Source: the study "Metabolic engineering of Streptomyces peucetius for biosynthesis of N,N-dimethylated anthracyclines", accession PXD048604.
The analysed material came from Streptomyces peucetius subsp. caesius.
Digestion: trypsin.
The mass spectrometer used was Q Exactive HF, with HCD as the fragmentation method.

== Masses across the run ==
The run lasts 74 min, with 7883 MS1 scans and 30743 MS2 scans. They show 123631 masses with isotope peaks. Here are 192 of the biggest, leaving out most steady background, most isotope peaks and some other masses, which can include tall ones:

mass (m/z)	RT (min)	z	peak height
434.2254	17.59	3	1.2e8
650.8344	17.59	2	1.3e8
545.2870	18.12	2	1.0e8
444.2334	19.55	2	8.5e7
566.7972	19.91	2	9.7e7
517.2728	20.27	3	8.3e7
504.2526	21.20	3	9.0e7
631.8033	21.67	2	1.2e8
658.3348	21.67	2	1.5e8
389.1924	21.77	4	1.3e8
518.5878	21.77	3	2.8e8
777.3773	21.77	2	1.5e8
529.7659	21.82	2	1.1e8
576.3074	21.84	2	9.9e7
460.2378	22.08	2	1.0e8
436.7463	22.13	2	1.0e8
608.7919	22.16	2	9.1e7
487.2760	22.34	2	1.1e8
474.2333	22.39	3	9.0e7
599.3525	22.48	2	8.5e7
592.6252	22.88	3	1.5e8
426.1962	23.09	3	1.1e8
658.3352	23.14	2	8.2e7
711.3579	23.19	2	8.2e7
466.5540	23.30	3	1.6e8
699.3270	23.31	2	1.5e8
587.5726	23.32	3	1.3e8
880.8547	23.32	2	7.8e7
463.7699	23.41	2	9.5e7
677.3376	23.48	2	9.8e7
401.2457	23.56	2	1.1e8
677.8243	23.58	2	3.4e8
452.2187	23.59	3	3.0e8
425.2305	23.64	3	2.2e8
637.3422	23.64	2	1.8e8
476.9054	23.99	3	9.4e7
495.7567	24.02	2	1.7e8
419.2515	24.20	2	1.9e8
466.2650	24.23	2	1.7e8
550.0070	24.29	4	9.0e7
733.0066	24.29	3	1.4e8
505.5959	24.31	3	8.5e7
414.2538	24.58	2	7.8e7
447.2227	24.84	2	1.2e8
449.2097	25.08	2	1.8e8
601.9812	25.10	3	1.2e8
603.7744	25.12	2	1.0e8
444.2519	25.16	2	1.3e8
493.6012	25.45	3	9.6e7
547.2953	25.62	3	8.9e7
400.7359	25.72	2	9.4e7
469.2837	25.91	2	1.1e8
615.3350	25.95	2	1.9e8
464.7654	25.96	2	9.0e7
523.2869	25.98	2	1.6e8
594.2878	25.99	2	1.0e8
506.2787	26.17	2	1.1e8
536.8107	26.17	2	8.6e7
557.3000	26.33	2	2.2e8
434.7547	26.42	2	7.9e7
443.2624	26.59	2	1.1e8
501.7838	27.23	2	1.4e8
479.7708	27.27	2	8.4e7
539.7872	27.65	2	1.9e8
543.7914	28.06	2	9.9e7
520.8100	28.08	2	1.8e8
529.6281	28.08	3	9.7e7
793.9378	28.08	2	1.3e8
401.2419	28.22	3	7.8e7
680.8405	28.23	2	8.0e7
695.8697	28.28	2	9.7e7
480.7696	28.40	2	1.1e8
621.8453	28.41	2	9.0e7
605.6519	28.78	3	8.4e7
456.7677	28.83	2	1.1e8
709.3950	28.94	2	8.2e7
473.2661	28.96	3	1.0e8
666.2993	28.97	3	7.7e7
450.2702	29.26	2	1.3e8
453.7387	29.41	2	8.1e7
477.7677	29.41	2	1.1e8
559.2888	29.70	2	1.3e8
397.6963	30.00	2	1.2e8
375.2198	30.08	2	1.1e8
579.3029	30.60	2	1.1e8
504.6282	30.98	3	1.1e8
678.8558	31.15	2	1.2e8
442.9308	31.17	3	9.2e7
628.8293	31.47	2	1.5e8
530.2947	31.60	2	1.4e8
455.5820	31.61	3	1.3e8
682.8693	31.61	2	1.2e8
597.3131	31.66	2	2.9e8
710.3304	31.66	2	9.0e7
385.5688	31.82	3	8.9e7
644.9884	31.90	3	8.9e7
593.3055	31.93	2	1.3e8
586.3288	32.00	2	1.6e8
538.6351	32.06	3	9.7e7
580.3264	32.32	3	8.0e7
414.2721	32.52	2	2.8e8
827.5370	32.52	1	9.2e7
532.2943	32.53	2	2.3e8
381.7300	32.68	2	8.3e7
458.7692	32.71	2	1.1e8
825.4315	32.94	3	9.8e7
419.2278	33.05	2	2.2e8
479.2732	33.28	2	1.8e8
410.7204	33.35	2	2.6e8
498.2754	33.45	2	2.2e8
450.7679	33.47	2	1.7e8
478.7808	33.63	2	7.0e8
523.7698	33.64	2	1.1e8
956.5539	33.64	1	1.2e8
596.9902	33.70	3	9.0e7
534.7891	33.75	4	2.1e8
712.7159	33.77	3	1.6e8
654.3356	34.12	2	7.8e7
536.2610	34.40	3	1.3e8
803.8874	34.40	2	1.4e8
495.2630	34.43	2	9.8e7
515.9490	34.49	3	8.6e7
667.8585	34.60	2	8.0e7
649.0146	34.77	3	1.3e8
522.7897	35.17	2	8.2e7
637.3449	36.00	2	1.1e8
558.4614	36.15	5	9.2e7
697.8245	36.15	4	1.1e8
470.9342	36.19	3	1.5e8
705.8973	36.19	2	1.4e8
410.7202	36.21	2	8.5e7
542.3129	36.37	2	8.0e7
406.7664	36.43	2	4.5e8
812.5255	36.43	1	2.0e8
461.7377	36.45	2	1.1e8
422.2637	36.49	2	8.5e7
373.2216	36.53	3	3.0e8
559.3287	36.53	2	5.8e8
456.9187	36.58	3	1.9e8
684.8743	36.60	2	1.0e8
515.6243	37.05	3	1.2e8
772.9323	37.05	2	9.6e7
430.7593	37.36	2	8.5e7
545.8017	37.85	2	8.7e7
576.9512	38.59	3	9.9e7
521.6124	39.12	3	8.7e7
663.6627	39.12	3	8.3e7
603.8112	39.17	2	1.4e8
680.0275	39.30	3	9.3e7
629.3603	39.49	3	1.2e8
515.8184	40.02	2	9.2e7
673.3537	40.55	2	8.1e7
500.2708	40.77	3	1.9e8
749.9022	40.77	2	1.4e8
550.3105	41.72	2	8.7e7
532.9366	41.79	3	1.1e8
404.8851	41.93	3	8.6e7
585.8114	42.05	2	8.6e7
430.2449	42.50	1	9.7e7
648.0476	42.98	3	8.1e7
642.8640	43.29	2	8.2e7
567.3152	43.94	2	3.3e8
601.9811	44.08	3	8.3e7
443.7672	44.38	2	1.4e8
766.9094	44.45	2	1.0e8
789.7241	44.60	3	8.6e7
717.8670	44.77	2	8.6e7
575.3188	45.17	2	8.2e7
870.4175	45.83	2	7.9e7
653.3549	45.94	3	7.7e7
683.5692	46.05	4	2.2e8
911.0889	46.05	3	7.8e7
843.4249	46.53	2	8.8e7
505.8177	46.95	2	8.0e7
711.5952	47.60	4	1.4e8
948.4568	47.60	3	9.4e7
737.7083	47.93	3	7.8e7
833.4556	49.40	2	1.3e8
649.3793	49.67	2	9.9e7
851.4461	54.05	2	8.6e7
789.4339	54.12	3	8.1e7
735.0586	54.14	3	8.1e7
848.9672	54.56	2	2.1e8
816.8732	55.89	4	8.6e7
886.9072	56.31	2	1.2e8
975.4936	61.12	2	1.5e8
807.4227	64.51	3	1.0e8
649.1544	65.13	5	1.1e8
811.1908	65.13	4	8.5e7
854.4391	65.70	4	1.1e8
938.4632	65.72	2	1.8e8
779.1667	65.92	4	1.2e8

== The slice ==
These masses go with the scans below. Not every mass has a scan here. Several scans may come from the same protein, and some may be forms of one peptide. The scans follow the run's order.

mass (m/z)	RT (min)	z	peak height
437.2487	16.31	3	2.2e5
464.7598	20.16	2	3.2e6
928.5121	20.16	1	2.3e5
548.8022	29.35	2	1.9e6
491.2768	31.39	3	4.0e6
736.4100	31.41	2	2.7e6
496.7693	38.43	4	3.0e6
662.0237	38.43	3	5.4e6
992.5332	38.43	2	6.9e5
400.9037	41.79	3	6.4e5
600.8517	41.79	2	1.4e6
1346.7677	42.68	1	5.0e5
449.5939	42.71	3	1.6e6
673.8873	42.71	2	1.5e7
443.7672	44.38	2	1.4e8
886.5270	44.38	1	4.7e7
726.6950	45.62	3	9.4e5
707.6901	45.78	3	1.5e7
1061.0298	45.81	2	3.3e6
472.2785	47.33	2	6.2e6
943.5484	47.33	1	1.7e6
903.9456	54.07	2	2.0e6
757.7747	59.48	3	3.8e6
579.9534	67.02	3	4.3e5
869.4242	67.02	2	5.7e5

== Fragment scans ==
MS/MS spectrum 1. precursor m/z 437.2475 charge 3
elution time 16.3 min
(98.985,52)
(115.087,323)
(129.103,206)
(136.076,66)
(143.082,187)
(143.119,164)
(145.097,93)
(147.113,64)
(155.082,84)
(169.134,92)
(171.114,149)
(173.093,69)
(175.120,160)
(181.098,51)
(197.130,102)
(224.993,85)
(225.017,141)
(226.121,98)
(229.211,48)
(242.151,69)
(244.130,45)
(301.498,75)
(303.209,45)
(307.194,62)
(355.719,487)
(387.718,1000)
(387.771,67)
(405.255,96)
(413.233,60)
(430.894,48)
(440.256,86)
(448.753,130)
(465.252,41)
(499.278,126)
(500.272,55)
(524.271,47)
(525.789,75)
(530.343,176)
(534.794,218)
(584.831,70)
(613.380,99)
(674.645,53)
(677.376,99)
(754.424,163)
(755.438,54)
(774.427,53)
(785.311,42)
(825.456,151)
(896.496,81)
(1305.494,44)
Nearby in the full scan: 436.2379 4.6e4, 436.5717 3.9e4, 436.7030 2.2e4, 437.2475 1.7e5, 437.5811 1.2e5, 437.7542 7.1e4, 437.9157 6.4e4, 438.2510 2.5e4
Annotation: y1 +K at 147.113, y4 +HGV at 440.256, y7 +GKE at 754.424, y8 +A at 825.456, y8²⁺ at 413.233, y9 +A at 896.496, y9²⁺ at 448.753, y10²⁺ +T at 499.278, y11²⁺ +A at 534.794, b2 +AA at 143.082, b3 +V at 242.151, y1-H2O at 129.103, y11-H2O²⁺ at 525.789, b12-NH3²⁺ at 524.271, a2 at 115.087, int(ATA-H2O) at 226.121, int(ATA) at 244.130
Hits:
1. AAVATAAGKEHGVK, 99%

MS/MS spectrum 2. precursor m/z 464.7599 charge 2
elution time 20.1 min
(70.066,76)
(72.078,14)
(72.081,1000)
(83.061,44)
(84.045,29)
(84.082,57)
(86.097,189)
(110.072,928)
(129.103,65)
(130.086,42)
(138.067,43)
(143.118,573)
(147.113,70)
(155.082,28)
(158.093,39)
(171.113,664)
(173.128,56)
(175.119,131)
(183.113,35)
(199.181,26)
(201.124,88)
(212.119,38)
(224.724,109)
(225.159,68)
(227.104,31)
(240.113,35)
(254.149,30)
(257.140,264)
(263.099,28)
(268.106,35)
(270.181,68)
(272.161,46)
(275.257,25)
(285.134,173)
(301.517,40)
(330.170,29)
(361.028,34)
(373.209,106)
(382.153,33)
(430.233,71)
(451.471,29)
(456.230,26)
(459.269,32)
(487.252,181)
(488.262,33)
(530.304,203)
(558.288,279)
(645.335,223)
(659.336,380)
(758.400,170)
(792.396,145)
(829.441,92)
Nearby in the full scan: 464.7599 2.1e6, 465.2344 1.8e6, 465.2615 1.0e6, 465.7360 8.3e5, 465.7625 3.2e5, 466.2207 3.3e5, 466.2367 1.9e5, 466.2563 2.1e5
Annotation: y1 +K at 147.113, y3 +PE at 373.209, y4 +G at 430.233, y5 +G at 487.252, y6 +A at 558.288, y7 +T at 659.336, y7²⁺ at 330.170, y8 +V at 758.400, y9 +A at 829.441, b2 +VA at 171.113, b3 +V at 270.181, y1-H2O at 129.103, y1-NH3 at 130.086, a2 at 143.118, int(GP) at 155.082, int(VT-CO) at 173.128, int(VT-H2O) at 183.113, int(VT) at 201.124, int(PE) at 227.104, int(AVT-H2O) at 254.149, int(AVT) at 272.161, immonium P at 70.066, immonium V at 72.081, immonium E-H2O at 84.045, immonium K-NH3 at 84.082
Hits:
1. VAVTAGGPEK, 99%

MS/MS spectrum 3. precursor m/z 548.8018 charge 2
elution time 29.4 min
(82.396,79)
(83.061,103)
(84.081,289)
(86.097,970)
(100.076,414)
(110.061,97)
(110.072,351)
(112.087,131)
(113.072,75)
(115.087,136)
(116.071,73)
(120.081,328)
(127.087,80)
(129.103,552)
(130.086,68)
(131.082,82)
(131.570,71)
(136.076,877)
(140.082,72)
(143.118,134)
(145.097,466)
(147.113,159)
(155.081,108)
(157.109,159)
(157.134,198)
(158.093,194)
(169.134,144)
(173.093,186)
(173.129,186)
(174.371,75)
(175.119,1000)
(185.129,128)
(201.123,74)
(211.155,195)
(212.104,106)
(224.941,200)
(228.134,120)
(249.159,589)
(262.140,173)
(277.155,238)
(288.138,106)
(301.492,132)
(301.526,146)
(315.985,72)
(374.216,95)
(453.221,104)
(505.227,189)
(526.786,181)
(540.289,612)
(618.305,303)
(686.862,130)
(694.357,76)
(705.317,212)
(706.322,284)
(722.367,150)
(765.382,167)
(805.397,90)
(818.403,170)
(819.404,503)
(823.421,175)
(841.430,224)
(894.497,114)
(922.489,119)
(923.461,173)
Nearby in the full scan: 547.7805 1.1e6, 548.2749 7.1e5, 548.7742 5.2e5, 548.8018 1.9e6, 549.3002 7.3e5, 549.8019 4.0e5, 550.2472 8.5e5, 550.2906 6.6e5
Annotation: y1 +R at 175.119, y6 at 694.357, y7 +F at 841.430, b6 at 722.367, b7 +T at 823.421, b8 +V at 922.489, y1-H2O at 157.109, y1-NH3 at 158.093, y8-NH3 at 923.461, b7-H2O at 805.397, a8 at 894.497, p-NH3²⁺ at 540.289, immonium R-NH3 at 112.087, immonium F at 120.081
Hits:
1. RVFSTMTVR, 98%

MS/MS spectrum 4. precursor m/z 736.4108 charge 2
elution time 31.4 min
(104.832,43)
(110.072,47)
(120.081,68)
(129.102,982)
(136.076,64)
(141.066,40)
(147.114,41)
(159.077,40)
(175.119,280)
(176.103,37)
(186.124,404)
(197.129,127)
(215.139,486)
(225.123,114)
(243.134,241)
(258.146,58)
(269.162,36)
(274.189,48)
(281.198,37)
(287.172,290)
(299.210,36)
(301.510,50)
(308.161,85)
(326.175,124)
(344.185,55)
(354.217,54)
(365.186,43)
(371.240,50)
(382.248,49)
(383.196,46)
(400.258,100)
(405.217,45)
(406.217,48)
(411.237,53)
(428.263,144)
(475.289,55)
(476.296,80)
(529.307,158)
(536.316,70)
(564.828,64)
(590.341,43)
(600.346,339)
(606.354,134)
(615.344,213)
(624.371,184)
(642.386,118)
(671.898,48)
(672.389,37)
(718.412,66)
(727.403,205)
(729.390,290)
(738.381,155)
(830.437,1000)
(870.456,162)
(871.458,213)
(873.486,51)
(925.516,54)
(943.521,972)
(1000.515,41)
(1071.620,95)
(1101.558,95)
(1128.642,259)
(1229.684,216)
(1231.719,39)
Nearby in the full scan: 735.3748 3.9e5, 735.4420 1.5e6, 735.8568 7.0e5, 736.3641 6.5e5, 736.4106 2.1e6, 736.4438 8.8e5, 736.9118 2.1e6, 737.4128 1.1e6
Annotation: y1 +R at 175.119, y2 +V at 274.189, y3 +P at 371.240, y4 +G at 428.263, y6 +AT at 600.346, y7 +E at 729.390, y8 +T at 830.437, y10 +KL at 1071.620, y10²⁺ at 536.316, y11 +G at 1128.642, y11²⁺ at 564.828, y12 +T at 1229.684, y12²⁺ at 615.344, y13²⁺ +L at 671.898, b2 +EL at 243.134, b3 +T at 344.185, b5 +GK at 529.307, b6 +L at 642.386, b9 +TEA at 943.521, b11 +TG at 1101.558, y3-NH3 at 354.217, y4-NH3 at 411.237, b2-H2O at 225.123, b3-H2O at 326.175, b4-H2O at 383.196, b6-H2O at 624.371, b9-H2O at 925.516, a2 at 215.139, p-H2O²⁺ at 727.403, int(TG-H2O) at 141.066, int(TG) at 159.077, int(GK) at 186.124, int(PV) at 197.129, int(TGK-H2O) at 269.162, int(TGK) at 287.172, int(GKL) at 299.210, int(LTGK) at 400.258
Hits:
1. ELTGKLTEATGPVR, 99%

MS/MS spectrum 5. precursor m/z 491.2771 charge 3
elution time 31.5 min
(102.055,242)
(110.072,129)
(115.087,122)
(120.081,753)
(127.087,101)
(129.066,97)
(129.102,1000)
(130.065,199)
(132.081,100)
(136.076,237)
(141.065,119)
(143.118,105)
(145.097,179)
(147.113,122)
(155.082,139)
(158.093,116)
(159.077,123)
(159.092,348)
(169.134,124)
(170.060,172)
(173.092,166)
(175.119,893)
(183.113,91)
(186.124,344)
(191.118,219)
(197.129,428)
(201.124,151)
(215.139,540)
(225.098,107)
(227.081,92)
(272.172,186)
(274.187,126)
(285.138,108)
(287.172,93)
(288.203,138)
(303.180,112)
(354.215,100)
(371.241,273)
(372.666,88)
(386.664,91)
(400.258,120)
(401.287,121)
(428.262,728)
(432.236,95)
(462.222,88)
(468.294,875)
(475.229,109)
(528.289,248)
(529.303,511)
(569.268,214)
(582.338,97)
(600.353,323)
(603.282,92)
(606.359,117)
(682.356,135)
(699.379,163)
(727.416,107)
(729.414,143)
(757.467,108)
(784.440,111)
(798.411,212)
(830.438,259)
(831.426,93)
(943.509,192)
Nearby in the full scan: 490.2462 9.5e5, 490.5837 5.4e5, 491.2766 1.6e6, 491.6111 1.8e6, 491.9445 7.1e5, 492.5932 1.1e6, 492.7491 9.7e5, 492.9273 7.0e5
The same neutral mass as scan 4, in a different charge state and at about the same time. Recurring here: that scan's b5, b9, y1, y2, y3, y4, y6 and y8.
Annotation: y1 +R at 175.119, y2 +V at 274.187, y3 +P at 371.241, y3²⁺ at 186.124, y4 +G at 428.262, y6 +AT at 600.353, y8 +TE at 830.438, b5 at 529.303, b9 at 943.509, y1-NH3 at 158.093, y3-NH3 at 354.215, y6-H2O at 582.338, a1 at 102.055, a2 at 215.139, int(TGK) at 287.172, int(LTGK) at 400.258
Hits:
1. ELTGKLTEATGPVR, 99%

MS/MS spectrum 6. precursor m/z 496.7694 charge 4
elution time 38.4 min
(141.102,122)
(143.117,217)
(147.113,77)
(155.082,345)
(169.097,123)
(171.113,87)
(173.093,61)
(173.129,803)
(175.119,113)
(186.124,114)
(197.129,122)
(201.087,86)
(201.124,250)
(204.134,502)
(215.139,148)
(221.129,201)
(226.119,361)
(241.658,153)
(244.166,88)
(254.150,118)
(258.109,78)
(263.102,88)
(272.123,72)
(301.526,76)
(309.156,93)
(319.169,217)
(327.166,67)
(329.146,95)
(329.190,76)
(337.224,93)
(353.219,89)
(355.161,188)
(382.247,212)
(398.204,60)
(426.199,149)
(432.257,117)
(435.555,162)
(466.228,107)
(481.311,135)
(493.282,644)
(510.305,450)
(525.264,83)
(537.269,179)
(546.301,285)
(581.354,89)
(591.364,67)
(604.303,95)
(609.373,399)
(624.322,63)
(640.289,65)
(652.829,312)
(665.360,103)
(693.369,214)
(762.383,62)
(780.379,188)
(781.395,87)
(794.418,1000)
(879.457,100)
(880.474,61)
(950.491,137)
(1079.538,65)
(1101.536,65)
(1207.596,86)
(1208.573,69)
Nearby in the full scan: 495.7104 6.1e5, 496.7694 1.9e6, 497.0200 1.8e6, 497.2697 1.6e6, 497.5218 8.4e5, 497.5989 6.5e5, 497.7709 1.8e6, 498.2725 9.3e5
Annotation: y1 +K at 147.113, y2 +G at 204.134, y4 +FD at 466.228, y5 +A at 537.269, y6 +K at 665.360, y8 +VD at 879.457, y9 +A at 950.491, y10 +E at 1079.538, y12 +GA at 1207.596, y12²⁺ at 604.303, y13²⁺ +P at 652.829, y13³⁺ at 435.555, b6 at 510.305, b7 +V at 609.373, y2-H2O at 186.124, y7-H2O at 762.383, b6-NH3 at 493.282, b7-H2O at 591.364, int(APG) at 226.119, int(GPV) at 254.150, int(GAE) at 258.109, int(AEA) at 272.123, int(GAEA) at 329.146, int(GPVV) at 353.219, int(PGAE) at 355.161, int(KGPV) at 382.247, int(PGAEA) at 426.199, int(PGAEAV) at 525.264
Hits:
1. GAKGPVVAPGAEAVDKAFDGK, 99%

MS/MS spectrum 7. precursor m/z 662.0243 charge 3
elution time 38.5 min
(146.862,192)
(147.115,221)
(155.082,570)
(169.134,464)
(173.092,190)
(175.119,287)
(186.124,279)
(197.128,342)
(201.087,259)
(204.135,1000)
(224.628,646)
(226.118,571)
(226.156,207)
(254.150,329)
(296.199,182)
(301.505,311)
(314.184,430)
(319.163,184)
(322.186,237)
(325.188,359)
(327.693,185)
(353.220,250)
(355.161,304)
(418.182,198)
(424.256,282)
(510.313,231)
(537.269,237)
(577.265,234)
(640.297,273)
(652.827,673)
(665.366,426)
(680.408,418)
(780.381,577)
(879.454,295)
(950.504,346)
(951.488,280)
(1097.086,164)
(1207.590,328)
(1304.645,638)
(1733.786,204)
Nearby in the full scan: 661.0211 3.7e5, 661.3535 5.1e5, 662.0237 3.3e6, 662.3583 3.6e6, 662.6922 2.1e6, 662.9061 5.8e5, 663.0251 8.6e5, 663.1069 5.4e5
Same neutral mass as scan 6, in a different charge state and at about the same time. The peaks in common include scan 6's y1, y2, y5, y6, y8, y9, y12 and y13²⁺.
Annotation: y1 +K at 147.115, y2 +G at 204.135, y3 +D at 319.163, y5 +AF at 537.269, y6 +K at 665.366, y7 +D at 780.381, y8 +V at 879.454, y9 +A at 950.504, y12 +GAE at 1207.590, y13 +P at 1304.645, y13²⁺ at 652.827, b4 at 314.184, b6 +PV at 510.313, b8 +VA at 680.408, y2-H2O at 186.124, int(GP) at 155.082, int(PV-CO) at 169.134, int(AE-CO) at 173.092, int(PV) at 197.128, int(AE) at 201.087, int(APG) at 226.118, int(GPV) at 254.150, int(PVV) at 296.199, int(VAPG) at 325.188, int(GPVV) at 353.220, int(PGAE) at 355.161
Hits:
1. GAKGPVVAPGAEAVDKAFDGK, 99%

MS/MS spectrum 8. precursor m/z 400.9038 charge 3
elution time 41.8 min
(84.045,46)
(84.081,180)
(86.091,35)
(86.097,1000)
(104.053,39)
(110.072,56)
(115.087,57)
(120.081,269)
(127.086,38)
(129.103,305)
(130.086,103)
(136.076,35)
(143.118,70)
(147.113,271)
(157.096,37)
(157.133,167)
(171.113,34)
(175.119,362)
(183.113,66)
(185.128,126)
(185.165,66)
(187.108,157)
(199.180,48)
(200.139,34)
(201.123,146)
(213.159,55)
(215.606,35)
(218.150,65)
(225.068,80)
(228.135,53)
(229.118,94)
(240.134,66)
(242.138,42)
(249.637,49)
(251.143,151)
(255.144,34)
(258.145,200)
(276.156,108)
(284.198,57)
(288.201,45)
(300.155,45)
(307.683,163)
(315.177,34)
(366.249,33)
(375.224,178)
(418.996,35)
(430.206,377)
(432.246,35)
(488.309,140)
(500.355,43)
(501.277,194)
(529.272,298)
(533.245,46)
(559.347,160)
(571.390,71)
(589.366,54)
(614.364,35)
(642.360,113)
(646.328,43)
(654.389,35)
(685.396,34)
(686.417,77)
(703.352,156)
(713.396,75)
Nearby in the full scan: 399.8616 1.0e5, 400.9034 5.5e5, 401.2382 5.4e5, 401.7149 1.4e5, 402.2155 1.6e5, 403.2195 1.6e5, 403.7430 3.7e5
Annotation: y1 +K at 147.113, y2 +E at 276.156, y3 +V at 375.224, y4 +I at 488.309, y5 +A at 559.347, b3 +SAR at 315.177, b4 +D at 430.206, b4²⁺ at 215.606, b5 +V at 529.272, b6 +L at 642.360, b7 +A at 713.396, y1-H2O at 129.103, y1-NH3 at 130.086, y2-H2O at 258.145, a5 at 501.277, a6 at 614.364, a7 at 685.396, int(LA-CO) at 157.133, int(LA) at 185.128, int(VL-CO) at 185.165, int(VE-CO) at 201.123, int(VL) at 213.159, int(VE) at 229.118, int(VLA) at 284.198, immonium E-H2O at 84.045, immonium K-NH3 at 84.081, immonium L/I at 86.097
Hits:
1. SARDVLAIVEK, 99%

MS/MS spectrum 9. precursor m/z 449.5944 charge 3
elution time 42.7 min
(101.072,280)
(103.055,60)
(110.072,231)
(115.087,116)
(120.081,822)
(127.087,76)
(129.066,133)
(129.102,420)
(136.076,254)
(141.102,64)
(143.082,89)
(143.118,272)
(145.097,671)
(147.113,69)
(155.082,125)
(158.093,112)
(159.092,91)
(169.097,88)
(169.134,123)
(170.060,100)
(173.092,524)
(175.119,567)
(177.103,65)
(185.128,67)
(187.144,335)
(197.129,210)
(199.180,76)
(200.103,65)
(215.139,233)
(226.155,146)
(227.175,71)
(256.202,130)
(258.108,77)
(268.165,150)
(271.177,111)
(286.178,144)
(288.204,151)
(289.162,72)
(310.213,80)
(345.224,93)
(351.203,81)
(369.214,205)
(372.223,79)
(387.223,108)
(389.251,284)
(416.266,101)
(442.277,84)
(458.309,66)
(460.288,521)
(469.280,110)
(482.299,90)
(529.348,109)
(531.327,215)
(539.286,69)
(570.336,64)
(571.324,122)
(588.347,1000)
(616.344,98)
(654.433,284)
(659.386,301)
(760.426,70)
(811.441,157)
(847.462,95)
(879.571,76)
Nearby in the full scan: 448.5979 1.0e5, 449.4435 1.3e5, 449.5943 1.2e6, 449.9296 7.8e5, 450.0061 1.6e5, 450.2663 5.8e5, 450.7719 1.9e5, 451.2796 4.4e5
Annotation: y1 +R at 175.119, y2 +L at 288.204, y3 +T at 389.251, y4 +A at 460.288, y5 +A at 531.327, y6 +G at 588.347, y7 +A at 659.386, y8 +T at 760.426, y9 +S at 847.462, b2 +TA at 173.092, b3 +L at 286.178, b4 +T at 387.223, y1-NH3 at 158.093, y2-NH3 at 271.177, y3-NH3 at 372.223, y4-H2O at 442.277, y6-H2O at 570.336, y6-NH3 at 571.324, b2-H2O at 155.082, b3-H2O at 268.165, b4-H2O at 369.214, b5-H2O at 482.299, a2 at 145.097, int(AG-CO) at 101.072, int(AA-CO) at 115.087, int(AG) at 129.066, int(AA) at 143.082, int(AL) at 185.128, int(LT-CO) at 187.144, int(LT-H2O) at 197.129, int(AGA) at 200.103, int(LT) at 215.139
Hits:
1. TALTLSTAGAATLR, 99%

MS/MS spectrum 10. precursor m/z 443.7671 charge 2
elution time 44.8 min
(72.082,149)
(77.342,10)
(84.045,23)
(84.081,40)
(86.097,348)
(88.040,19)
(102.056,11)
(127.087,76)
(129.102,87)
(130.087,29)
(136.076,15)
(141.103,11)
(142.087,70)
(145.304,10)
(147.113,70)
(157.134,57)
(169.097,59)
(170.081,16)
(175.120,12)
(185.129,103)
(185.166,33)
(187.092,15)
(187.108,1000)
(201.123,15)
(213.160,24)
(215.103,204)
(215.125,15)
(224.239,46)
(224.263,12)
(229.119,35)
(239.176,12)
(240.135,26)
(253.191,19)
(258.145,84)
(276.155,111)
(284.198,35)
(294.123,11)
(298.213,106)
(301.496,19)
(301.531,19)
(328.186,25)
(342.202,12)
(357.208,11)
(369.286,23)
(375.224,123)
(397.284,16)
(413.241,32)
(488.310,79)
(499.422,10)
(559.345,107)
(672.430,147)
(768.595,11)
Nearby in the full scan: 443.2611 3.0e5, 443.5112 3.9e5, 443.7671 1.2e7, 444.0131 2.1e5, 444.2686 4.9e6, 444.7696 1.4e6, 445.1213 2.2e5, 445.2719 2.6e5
Compared with scan 8, this peptide measures about 314.17 Da lighter. The peaks in common include scan 8's y1, y2, y3, y4 and y5. Shifted by that mass: that scan's b5 to 215.103 (b2 here), b6 to 328.186 (b3 here).
Annotation: y1 +K at 147.113, y2 +E at 276.155, y3 +V at 375.224, y4 +I at 488.310, y5 +A at 559.345, y6 +L at 672.430, b2 +DV at 215.103, b3 +L at 328.186, y1-H2O at 129.102, y1-NH3 at 130.087, y2-H2O at 258.145, a1 at 88.040, a2 at 187.108, int(LA-CO) at 157.134, int(LA) at 185.129, int(VL-CO) at 185.166, int(VE-CO) at 201.123, int(VL) at 213.160, int(VE) at 229.119, int(VLA) at 284.198, int(LAI) at 298.213, int(IVE) at 342.202, int(VLAI) at 397.284, int(AIVE) at 413.241, immonium V at 72.082, immonium E-H2O at 84.045, immonium K-NH3 at 84.081, immonium L/I at 86.097, immonium E at 102.056
Hits:
1. DVLAIVEK, 99%

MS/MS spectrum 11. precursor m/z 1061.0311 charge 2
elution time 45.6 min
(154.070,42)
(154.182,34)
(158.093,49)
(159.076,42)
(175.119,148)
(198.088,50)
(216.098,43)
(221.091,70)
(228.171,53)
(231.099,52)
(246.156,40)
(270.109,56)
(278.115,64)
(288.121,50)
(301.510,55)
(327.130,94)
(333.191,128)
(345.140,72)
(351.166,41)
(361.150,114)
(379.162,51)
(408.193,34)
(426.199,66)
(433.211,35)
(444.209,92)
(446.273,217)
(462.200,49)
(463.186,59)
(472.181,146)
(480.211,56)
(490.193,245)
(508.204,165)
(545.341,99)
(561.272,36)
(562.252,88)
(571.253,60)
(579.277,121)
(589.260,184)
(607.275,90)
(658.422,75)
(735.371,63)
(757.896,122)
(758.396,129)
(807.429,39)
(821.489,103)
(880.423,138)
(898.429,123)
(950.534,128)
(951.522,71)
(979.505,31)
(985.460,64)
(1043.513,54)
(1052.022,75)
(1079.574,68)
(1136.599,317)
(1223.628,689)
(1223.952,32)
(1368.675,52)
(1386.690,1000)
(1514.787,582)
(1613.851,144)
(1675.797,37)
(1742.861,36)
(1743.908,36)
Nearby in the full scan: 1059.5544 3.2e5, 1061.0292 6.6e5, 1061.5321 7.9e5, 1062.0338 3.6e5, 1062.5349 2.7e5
Annotation: y1 +R at 175.119, y2 +A at 246.156, y3 +S at 333.191, y4 +L at 446.273, y5 +V at 545.341, y6 +L at 658.422, y7 +Y at 821.489, y8 +E at 950.534, y9 +E at 1079.574, y10 +G at 1136.599, y11 +S at 1223.628, y12 +Y at 1386.690, y13 +K at 1514.787, y13²⁺ at 757.896, y14 +V at 1613.851, y14²⁺ at 807.429, y18²⁺ at 979.505, b2 +YG at 221.091, b3 +G at 278.115, b4 +T at 379.162, b5 +E at 508.204, b6 +V at 607.275, b7 +K at 735.371, b8 +Y at 898.429, b9 +S at 985.460, b15 at 1675.797, y1-NH3 at 158.093, y12-H2O at 1368.675, b4-H2O at 361.150, b5-H2O at 490.193, b6-H2O at 589.260, b8-H2O at 880.423, a4 at 351.166, a5 at 480.211, a6 at 579.277, p-H2O²⁺ at 1052.022, int(GT) at 159.076, int(GGT-H2O) at 198.088, int(GGT) at 216.098, int(VK) at 228.171, int(TE) at 231.099, int(GTE-H2O) at 270.109, int(GTE) at 288.121, int(GGTE) at 345.140, y13²⁺ M+1 at 758.396
Hits:
1. YGGTEVKYSGEEYLVLSAR, 99%

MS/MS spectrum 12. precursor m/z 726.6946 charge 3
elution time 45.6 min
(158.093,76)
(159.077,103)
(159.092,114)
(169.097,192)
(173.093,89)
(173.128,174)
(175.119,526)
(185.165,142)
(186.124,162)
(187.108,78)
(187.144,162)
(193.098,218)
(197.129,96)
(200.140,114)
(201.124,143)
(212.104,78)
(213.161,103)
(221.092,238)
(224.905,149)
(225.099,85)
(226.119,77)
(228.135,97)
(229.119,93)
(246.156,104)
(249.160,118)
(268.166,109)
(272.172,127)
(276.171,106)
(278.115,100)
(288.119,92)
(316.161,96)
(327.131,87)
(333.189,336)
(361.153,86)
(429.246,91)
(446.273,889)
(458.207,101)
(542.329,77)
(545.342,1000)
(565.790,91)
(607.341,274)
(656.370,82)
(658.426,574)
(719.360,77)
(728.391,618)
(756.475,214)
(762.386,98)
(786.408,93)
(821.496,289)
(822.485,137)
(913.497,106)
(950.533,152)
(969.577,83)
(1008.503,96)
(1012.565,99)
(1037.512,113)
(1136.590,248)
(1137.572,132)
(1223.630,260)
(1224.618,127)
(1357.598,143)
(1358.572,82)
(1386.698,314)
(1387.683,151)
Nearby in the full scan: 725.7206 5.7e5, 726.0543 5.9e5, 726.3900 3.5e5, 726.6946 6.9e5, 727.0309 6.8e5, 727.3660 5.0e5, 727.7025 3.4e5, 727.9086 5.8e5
Relative to scan 11, the neutral mass is about 57.01 Da heavier. Recurring here: that scan's y4, y5, y6, y7, y8, y10, y11 and y12. Moved by the same mass, divided by the ion's charge: scan 11's y13²⁺ to 786.408.
Annotation: y1 +R at 175.119, y2 +A at 246.156, y3 +S at 333.189, y4 +L at 446.273, y5 +V at 545.342, y6 +L at 658.426, y7 +Y at 821.496, y8 +E at 950.533, y10 +GE at 1136.590, y11 +S at 1223.630, y12 +Y at 1386.698, y13²⁺ +K[Carbamidomethyl] at 786.408, b2 +YG at 221.092, b3 +G at 278.115, b12 at 1357.598, y1-NH3 at 158.093, y3-NH3 at 316.161, y4-NH3 at 429.246, b4-H2O at 361.153, a2 at 193.098, int(GT) at 159.077, int(LS-CO) at 173.128, int(LV-CO) at 185.165, int(LS) at 201.124, int(LV) at 213.161, int(EV) at 229.119, int(GTE) at 288.119
Hits:
1. YGGTEVK[Carbamidomethyl]YSGEEYLVLSAR, 85%

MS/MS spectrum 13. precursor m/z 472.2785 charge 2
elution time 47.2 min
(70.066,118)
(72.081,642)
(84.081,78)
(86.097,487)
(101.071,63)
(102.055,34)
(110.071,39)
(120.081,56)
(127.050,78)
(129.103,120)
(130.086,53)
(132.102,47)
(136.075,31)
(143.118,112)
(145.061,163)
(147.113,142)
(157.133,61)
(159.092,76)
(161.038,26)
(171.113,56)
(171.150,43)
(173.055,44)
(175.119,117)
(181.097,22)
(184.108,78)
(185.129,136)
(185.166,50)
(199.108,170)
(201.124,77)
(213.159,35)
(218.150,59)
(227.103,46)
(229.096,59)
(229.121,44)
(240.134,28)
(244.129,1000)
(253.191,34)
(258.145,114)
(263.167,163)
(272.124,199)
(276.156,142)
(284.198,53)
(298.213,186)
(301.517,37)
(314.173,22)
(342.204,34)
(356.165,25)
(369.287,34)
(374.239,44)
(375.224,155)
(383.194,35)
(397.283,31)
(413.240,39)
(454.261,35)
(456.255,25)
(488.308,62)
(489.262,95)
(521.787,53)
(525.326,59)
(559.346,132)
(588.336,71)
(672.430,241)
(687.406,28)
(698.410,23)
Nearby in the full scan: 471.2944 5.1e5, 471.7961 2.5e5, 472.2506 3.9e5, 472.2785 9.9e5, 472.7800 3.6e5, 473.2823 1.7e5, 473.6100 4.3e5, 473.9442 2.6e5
Against scan 10, this peptide measures about 57.02 Da heavier. Recurring here: scan 10's y1, y2, y3, y4, y5 and y6. Shifted by that mass: scan 10's b2 to 272.124.
Annotation: y1 +K at 147.113, y2 +E at 276.156, y3 +V at 375.224, y4 +I at 488.308, y5 +A at 559.346, y6 +L at 672.430, b1 +[Carbamidomethyl]-D at 173.055, b2 +V at 272.124, y1-H2O at 129.103, y1-NH3 at 130.086, y2-H2O at 258.145, a1 at 145.061, a2 at 244.129, int(LA-CO) at 157.133, int(LA) at 185.129, int(VL-CO) at 185.166, int(VE-CO) at 201.124, int(VL) at 213.159, int(VE) at 229.121, int(VLA) at 284.198, int(LAI) at 298.213, int(IVE) at 342.204, int(VLAI) at 397.283, int(AIVE) at 413.240, immonium V at 72.081, immonium K-NH3 at 84.081, immonium L/I at 86.097, immonium E at 102.055
Hits:
1. [Carbamidomethyl]-DVLAIVEK, 85%

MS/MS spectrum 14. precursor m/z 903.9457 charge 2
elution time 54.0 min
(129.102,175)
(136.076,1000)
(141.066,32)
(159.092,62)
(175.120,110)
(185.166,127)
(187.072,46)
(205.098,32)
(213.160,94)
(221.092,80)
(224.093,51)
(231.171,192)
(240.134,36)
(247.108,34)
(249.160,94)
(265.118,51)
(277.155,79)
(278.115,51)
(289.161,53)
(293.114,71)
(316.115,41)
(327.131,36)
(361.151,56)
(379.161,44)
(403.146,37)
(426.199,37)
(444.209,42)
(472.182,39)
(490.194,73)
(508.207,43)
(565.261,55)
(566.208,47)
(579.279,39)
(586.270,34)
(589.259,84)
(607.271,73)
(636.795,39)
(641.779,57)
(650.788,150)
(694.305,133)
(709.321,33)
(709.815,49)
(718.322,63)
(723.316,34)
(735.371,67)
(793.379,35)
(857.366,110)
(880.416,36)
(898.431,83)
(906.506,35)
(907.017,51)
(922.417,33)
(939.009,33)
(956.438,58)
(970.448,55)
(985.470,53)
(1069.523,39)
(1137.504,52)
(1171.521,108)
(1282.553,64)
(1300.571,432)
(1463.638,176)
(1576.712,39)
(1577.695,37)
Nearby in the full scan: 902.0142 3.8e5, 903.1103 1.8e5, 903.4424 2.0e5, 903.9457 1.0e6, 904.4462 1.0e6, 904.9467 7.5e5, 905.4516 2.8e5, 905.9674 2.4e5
Compared with scan 11, the neutral mass is about 314.17 Da lighter. Shared peaks include scan 11's b2, b3, b4, b5, b6, b7, b8 and b9. Shifted by that mass: that scan's y5 to 231.171 (y2 here).
Annotation: y2 +VL at 231.171, b2 +YG at 221.092, b3 +G at 278.115, b4 +T at 379.161, b5 +E at 508.207, b6 +V at 607.271, b7 +K at 735.371, b8 +Y at 898.431, b9 +S at 985.470, b11 +GE at 1171.521, b11²⁺ at 586.270, b12 +E at 1300.571, b12²⁺ at 650.788, b13 +Y at 1463.638, b14 +L at 1576.712, y2-H2O at 213.160, b4-H2O at 361.151, b5-H2O at 490.194, b6-H2O at 589.259, b8-H2O at 880.416, b12-H2O at 1282.553, b12-H2O²⁺ at 641.779, b13-H2O²⁺ at 723.316, a6 at 579.279, int(GE) at 187.072, int(YL-CO) at 249.160, int(EY-CO) at 265.118, int(YL) at 277.155, int(EY) at 293.114, int(GEE) at 316.115, int(SGEE) at 403.146, immonium Y at 136.076
Hits:
1. YGGTEVKYSGEEYLVL, 99%

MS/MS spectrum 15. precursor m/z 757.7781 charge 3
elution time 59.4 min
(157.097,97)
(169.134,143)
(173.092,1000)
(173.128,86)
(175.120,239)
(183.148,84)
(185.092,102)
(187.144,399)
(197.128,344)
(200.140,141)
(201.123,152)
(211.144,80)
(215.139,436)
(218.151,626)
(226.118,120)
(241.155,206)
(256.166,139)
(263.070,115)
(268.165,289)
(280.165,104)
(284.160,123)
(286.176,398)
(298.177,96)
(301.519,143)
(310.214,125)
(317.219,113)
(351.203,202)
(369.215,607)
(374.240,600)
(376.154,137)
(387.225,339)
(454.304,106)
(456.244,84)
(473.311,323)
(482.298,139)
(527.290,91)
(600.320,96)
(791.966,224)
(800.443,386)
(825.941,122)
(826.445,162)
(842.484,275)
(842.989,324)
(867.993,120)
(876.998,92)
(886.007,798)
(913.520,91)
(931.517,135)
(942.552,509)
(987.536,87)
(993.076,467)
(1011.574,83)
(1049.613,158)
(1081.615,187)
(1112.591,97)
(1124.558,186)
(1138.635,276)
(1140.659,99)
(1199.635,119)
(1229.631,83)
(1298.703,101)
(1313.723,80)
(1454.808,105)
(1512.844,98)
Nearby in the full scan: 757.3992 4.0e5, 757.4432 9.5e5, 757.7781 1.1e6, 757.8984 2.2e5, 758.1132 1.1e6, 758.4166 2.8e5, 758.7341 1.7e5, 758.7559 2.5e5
Annotation: y2 +AK at 218.151, y3 +V at 317.219, y4 +G at 374.240, y5 +V at 473.311, y10 at 942.552, y17²⁺ at 791.966, y18²⁺ +T at 842.484, y19²⁺ +S at 886.007, y21²⁺ +TL at 993.076, y22²⁺ +L at 1049.613, b2 +TA at 173.092, b3 +L at 286.176, b4 +T at 387.225, y2-H2O at 200.140, y2-NH3 at 201.123, y19-H2O²⁺ at 876.998, b3-H2O at 268.165, b4-H2O at 369.215, b5-H2O at 482.298, int(VG) at 157.097, int(LT-CO) at 187.144, int(LT-H2O) at 197.128, int(LT) at 215.139, int(VVG) at 256.166, y18²⁺ M+1 at 842.989
Hits:
1. TALTLSTAGAATLRADALVVGVAK at M+1, 90%

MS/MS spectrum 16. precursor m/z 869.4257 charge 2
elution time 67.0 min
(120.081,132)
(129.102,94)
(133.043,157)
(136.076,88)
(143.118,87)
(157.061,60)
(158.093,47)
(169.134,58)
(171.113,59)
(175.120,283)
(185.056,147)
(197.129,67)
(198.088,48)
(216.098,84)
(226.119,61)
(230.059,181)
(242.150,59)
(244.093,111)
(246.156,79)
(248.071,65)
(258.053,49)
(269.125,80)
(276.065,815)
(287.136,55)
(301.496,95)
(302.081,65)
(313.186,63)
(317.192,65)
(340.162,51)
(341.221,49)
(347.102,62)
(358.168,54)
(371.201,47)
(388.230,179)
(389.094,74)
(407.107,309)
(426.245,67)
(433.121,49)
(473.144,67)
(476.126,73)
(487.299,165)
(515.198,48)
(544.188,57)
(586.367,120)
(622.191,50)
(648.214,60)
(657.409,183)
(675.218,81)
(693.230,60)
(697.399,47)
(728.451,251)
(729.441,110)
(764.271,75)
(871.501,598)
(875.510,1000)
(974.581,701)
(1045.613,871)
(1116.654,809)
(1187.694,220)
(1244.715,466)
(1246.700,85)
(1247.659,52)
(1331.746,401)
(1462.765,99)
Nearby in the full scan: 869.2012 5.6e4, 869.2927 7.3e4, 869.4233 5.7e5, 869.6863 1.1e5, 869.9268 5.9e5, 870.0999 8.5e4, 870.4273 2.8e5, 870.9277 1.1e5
Annotation: y1 +R at 175.120, y2 +A at 246.156, y3 +A at 317.192, y4 +A at 388.230, y5 +V at 487.299, y6 +V at 586.367, y7 +A at 657.409, y8 +A at 728.451, y9 +F at 875.510, y10 +V at 974.581, y11 +A at 1045.613, y12 +A at 1116.654, y13 +A at 1187.694, y14 +G at 1244.715, y15 +S at 1331.746, y16 +M at 1462.765, b2 +C[Carbamidomethyl]D at 276.065, b3 +M at 407.107, b6 +SGA at 622.191, b7 +A at 693.230, b8 +A at 764.271, y1-NH3 at 158.093, y4-NH3 at 371.201, b2-H2O at 258.053, b3-H2O at 389.094, b4-H2O at 476.126, b7-H2O at 675.218, a1 at 133.043, a2 at 248.071, int(AV-CO) at 143.118, int(AV) at 171.113, int(SGA-H2O) at 198.088, int(SGA) at 216.098, int(AAV) at 242.150, int(SGAA) at 287.136, int(AAAV) at 313.186, int(AAVV) at 341.221, immonium F at 120.081
Hits:
1. C[Carbamidomethyl]DMSGAAAVFAAVVAAAR, 99%

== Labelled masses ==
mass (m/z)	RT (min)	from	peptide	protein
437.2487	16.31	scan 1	AAVATAAGKEHGVK	pepA
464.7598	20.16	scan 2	VAVTAGGPEK	-
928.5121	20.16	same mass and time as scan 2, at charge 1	VAVTAGGPEK	-
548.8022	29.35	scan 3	RVFSTMTVR	-
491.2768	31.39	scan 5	ELTGKLTEATGPVR	-
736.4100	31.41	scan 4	ELTGKLTEATGPVR	-
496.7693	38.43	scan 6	GAKGPVVAPGAEAVDKAFDGK	pepA
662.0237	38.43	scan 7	GAKGPVVAPGAEAVDKAFDGK	pepA
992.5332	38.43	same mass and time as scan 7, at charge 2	GAKGPVVAPGAEAVDKAFDGK	pepA
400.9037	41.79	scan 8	SARDVLAIVEK	groES
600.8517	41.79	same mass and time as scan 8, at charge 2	SARDVLAIVEK	groES
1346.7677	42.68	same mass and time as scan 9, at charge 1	TALTLSTAGAATLR	pepA
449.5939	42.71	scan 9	TALTLSTAGAATLR	pepA
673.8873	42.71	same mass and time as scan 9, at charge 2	TALTLSTAGAATLR	pepA
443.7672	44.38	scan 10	DVLAIVEK	groES
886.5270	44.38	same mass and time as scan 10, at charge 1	DVLAIVEK	groES
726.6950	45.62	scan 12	YGGTEVK[Carbamidomethyl]YSGEEYLVLSAR	groES
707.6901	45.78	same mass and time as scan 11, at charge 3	YGGTEVKYSGEEYLVLSAR	groES
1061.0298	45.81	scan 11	YGGTEVKYSGEEYLVLSAR	groES
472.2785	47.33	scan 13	[Carbamidomethyl]-DVLAIVEK	groES
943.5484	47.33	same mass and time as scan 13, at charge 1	[Carbamidomethyl]-DVLAIVEK	groES
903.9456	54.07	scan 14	YGGTEVKYSGEEYLVL	groES
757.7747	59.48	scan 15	TALTLSTAGAATLRADALVVGVAK at M+1	pepA
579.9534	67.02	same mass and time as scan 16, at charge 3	C[Carbamidomethyl]DMSGAAAVFAAVVAAAR	pepA
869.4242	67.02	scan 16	C[Carbamidomethyl]DMSGAAAVFAAVVAAAR	pepA

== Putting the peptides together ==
- Scans 1, 6, 7, 9, 15 and 16: 5 peptides of Probable cytosol aminopeptidase (pepA, A0ABY6I793). These scans cover residues 2-46, 203-216 and 287-304 of its 503 residues.
- Scans 8, 10, 11, 12, 13 and 14: 4 peptides of Co-chaperonin GroES (groES, A0ABY6IA13). These scans cover residues 76-102 of its 102 residues.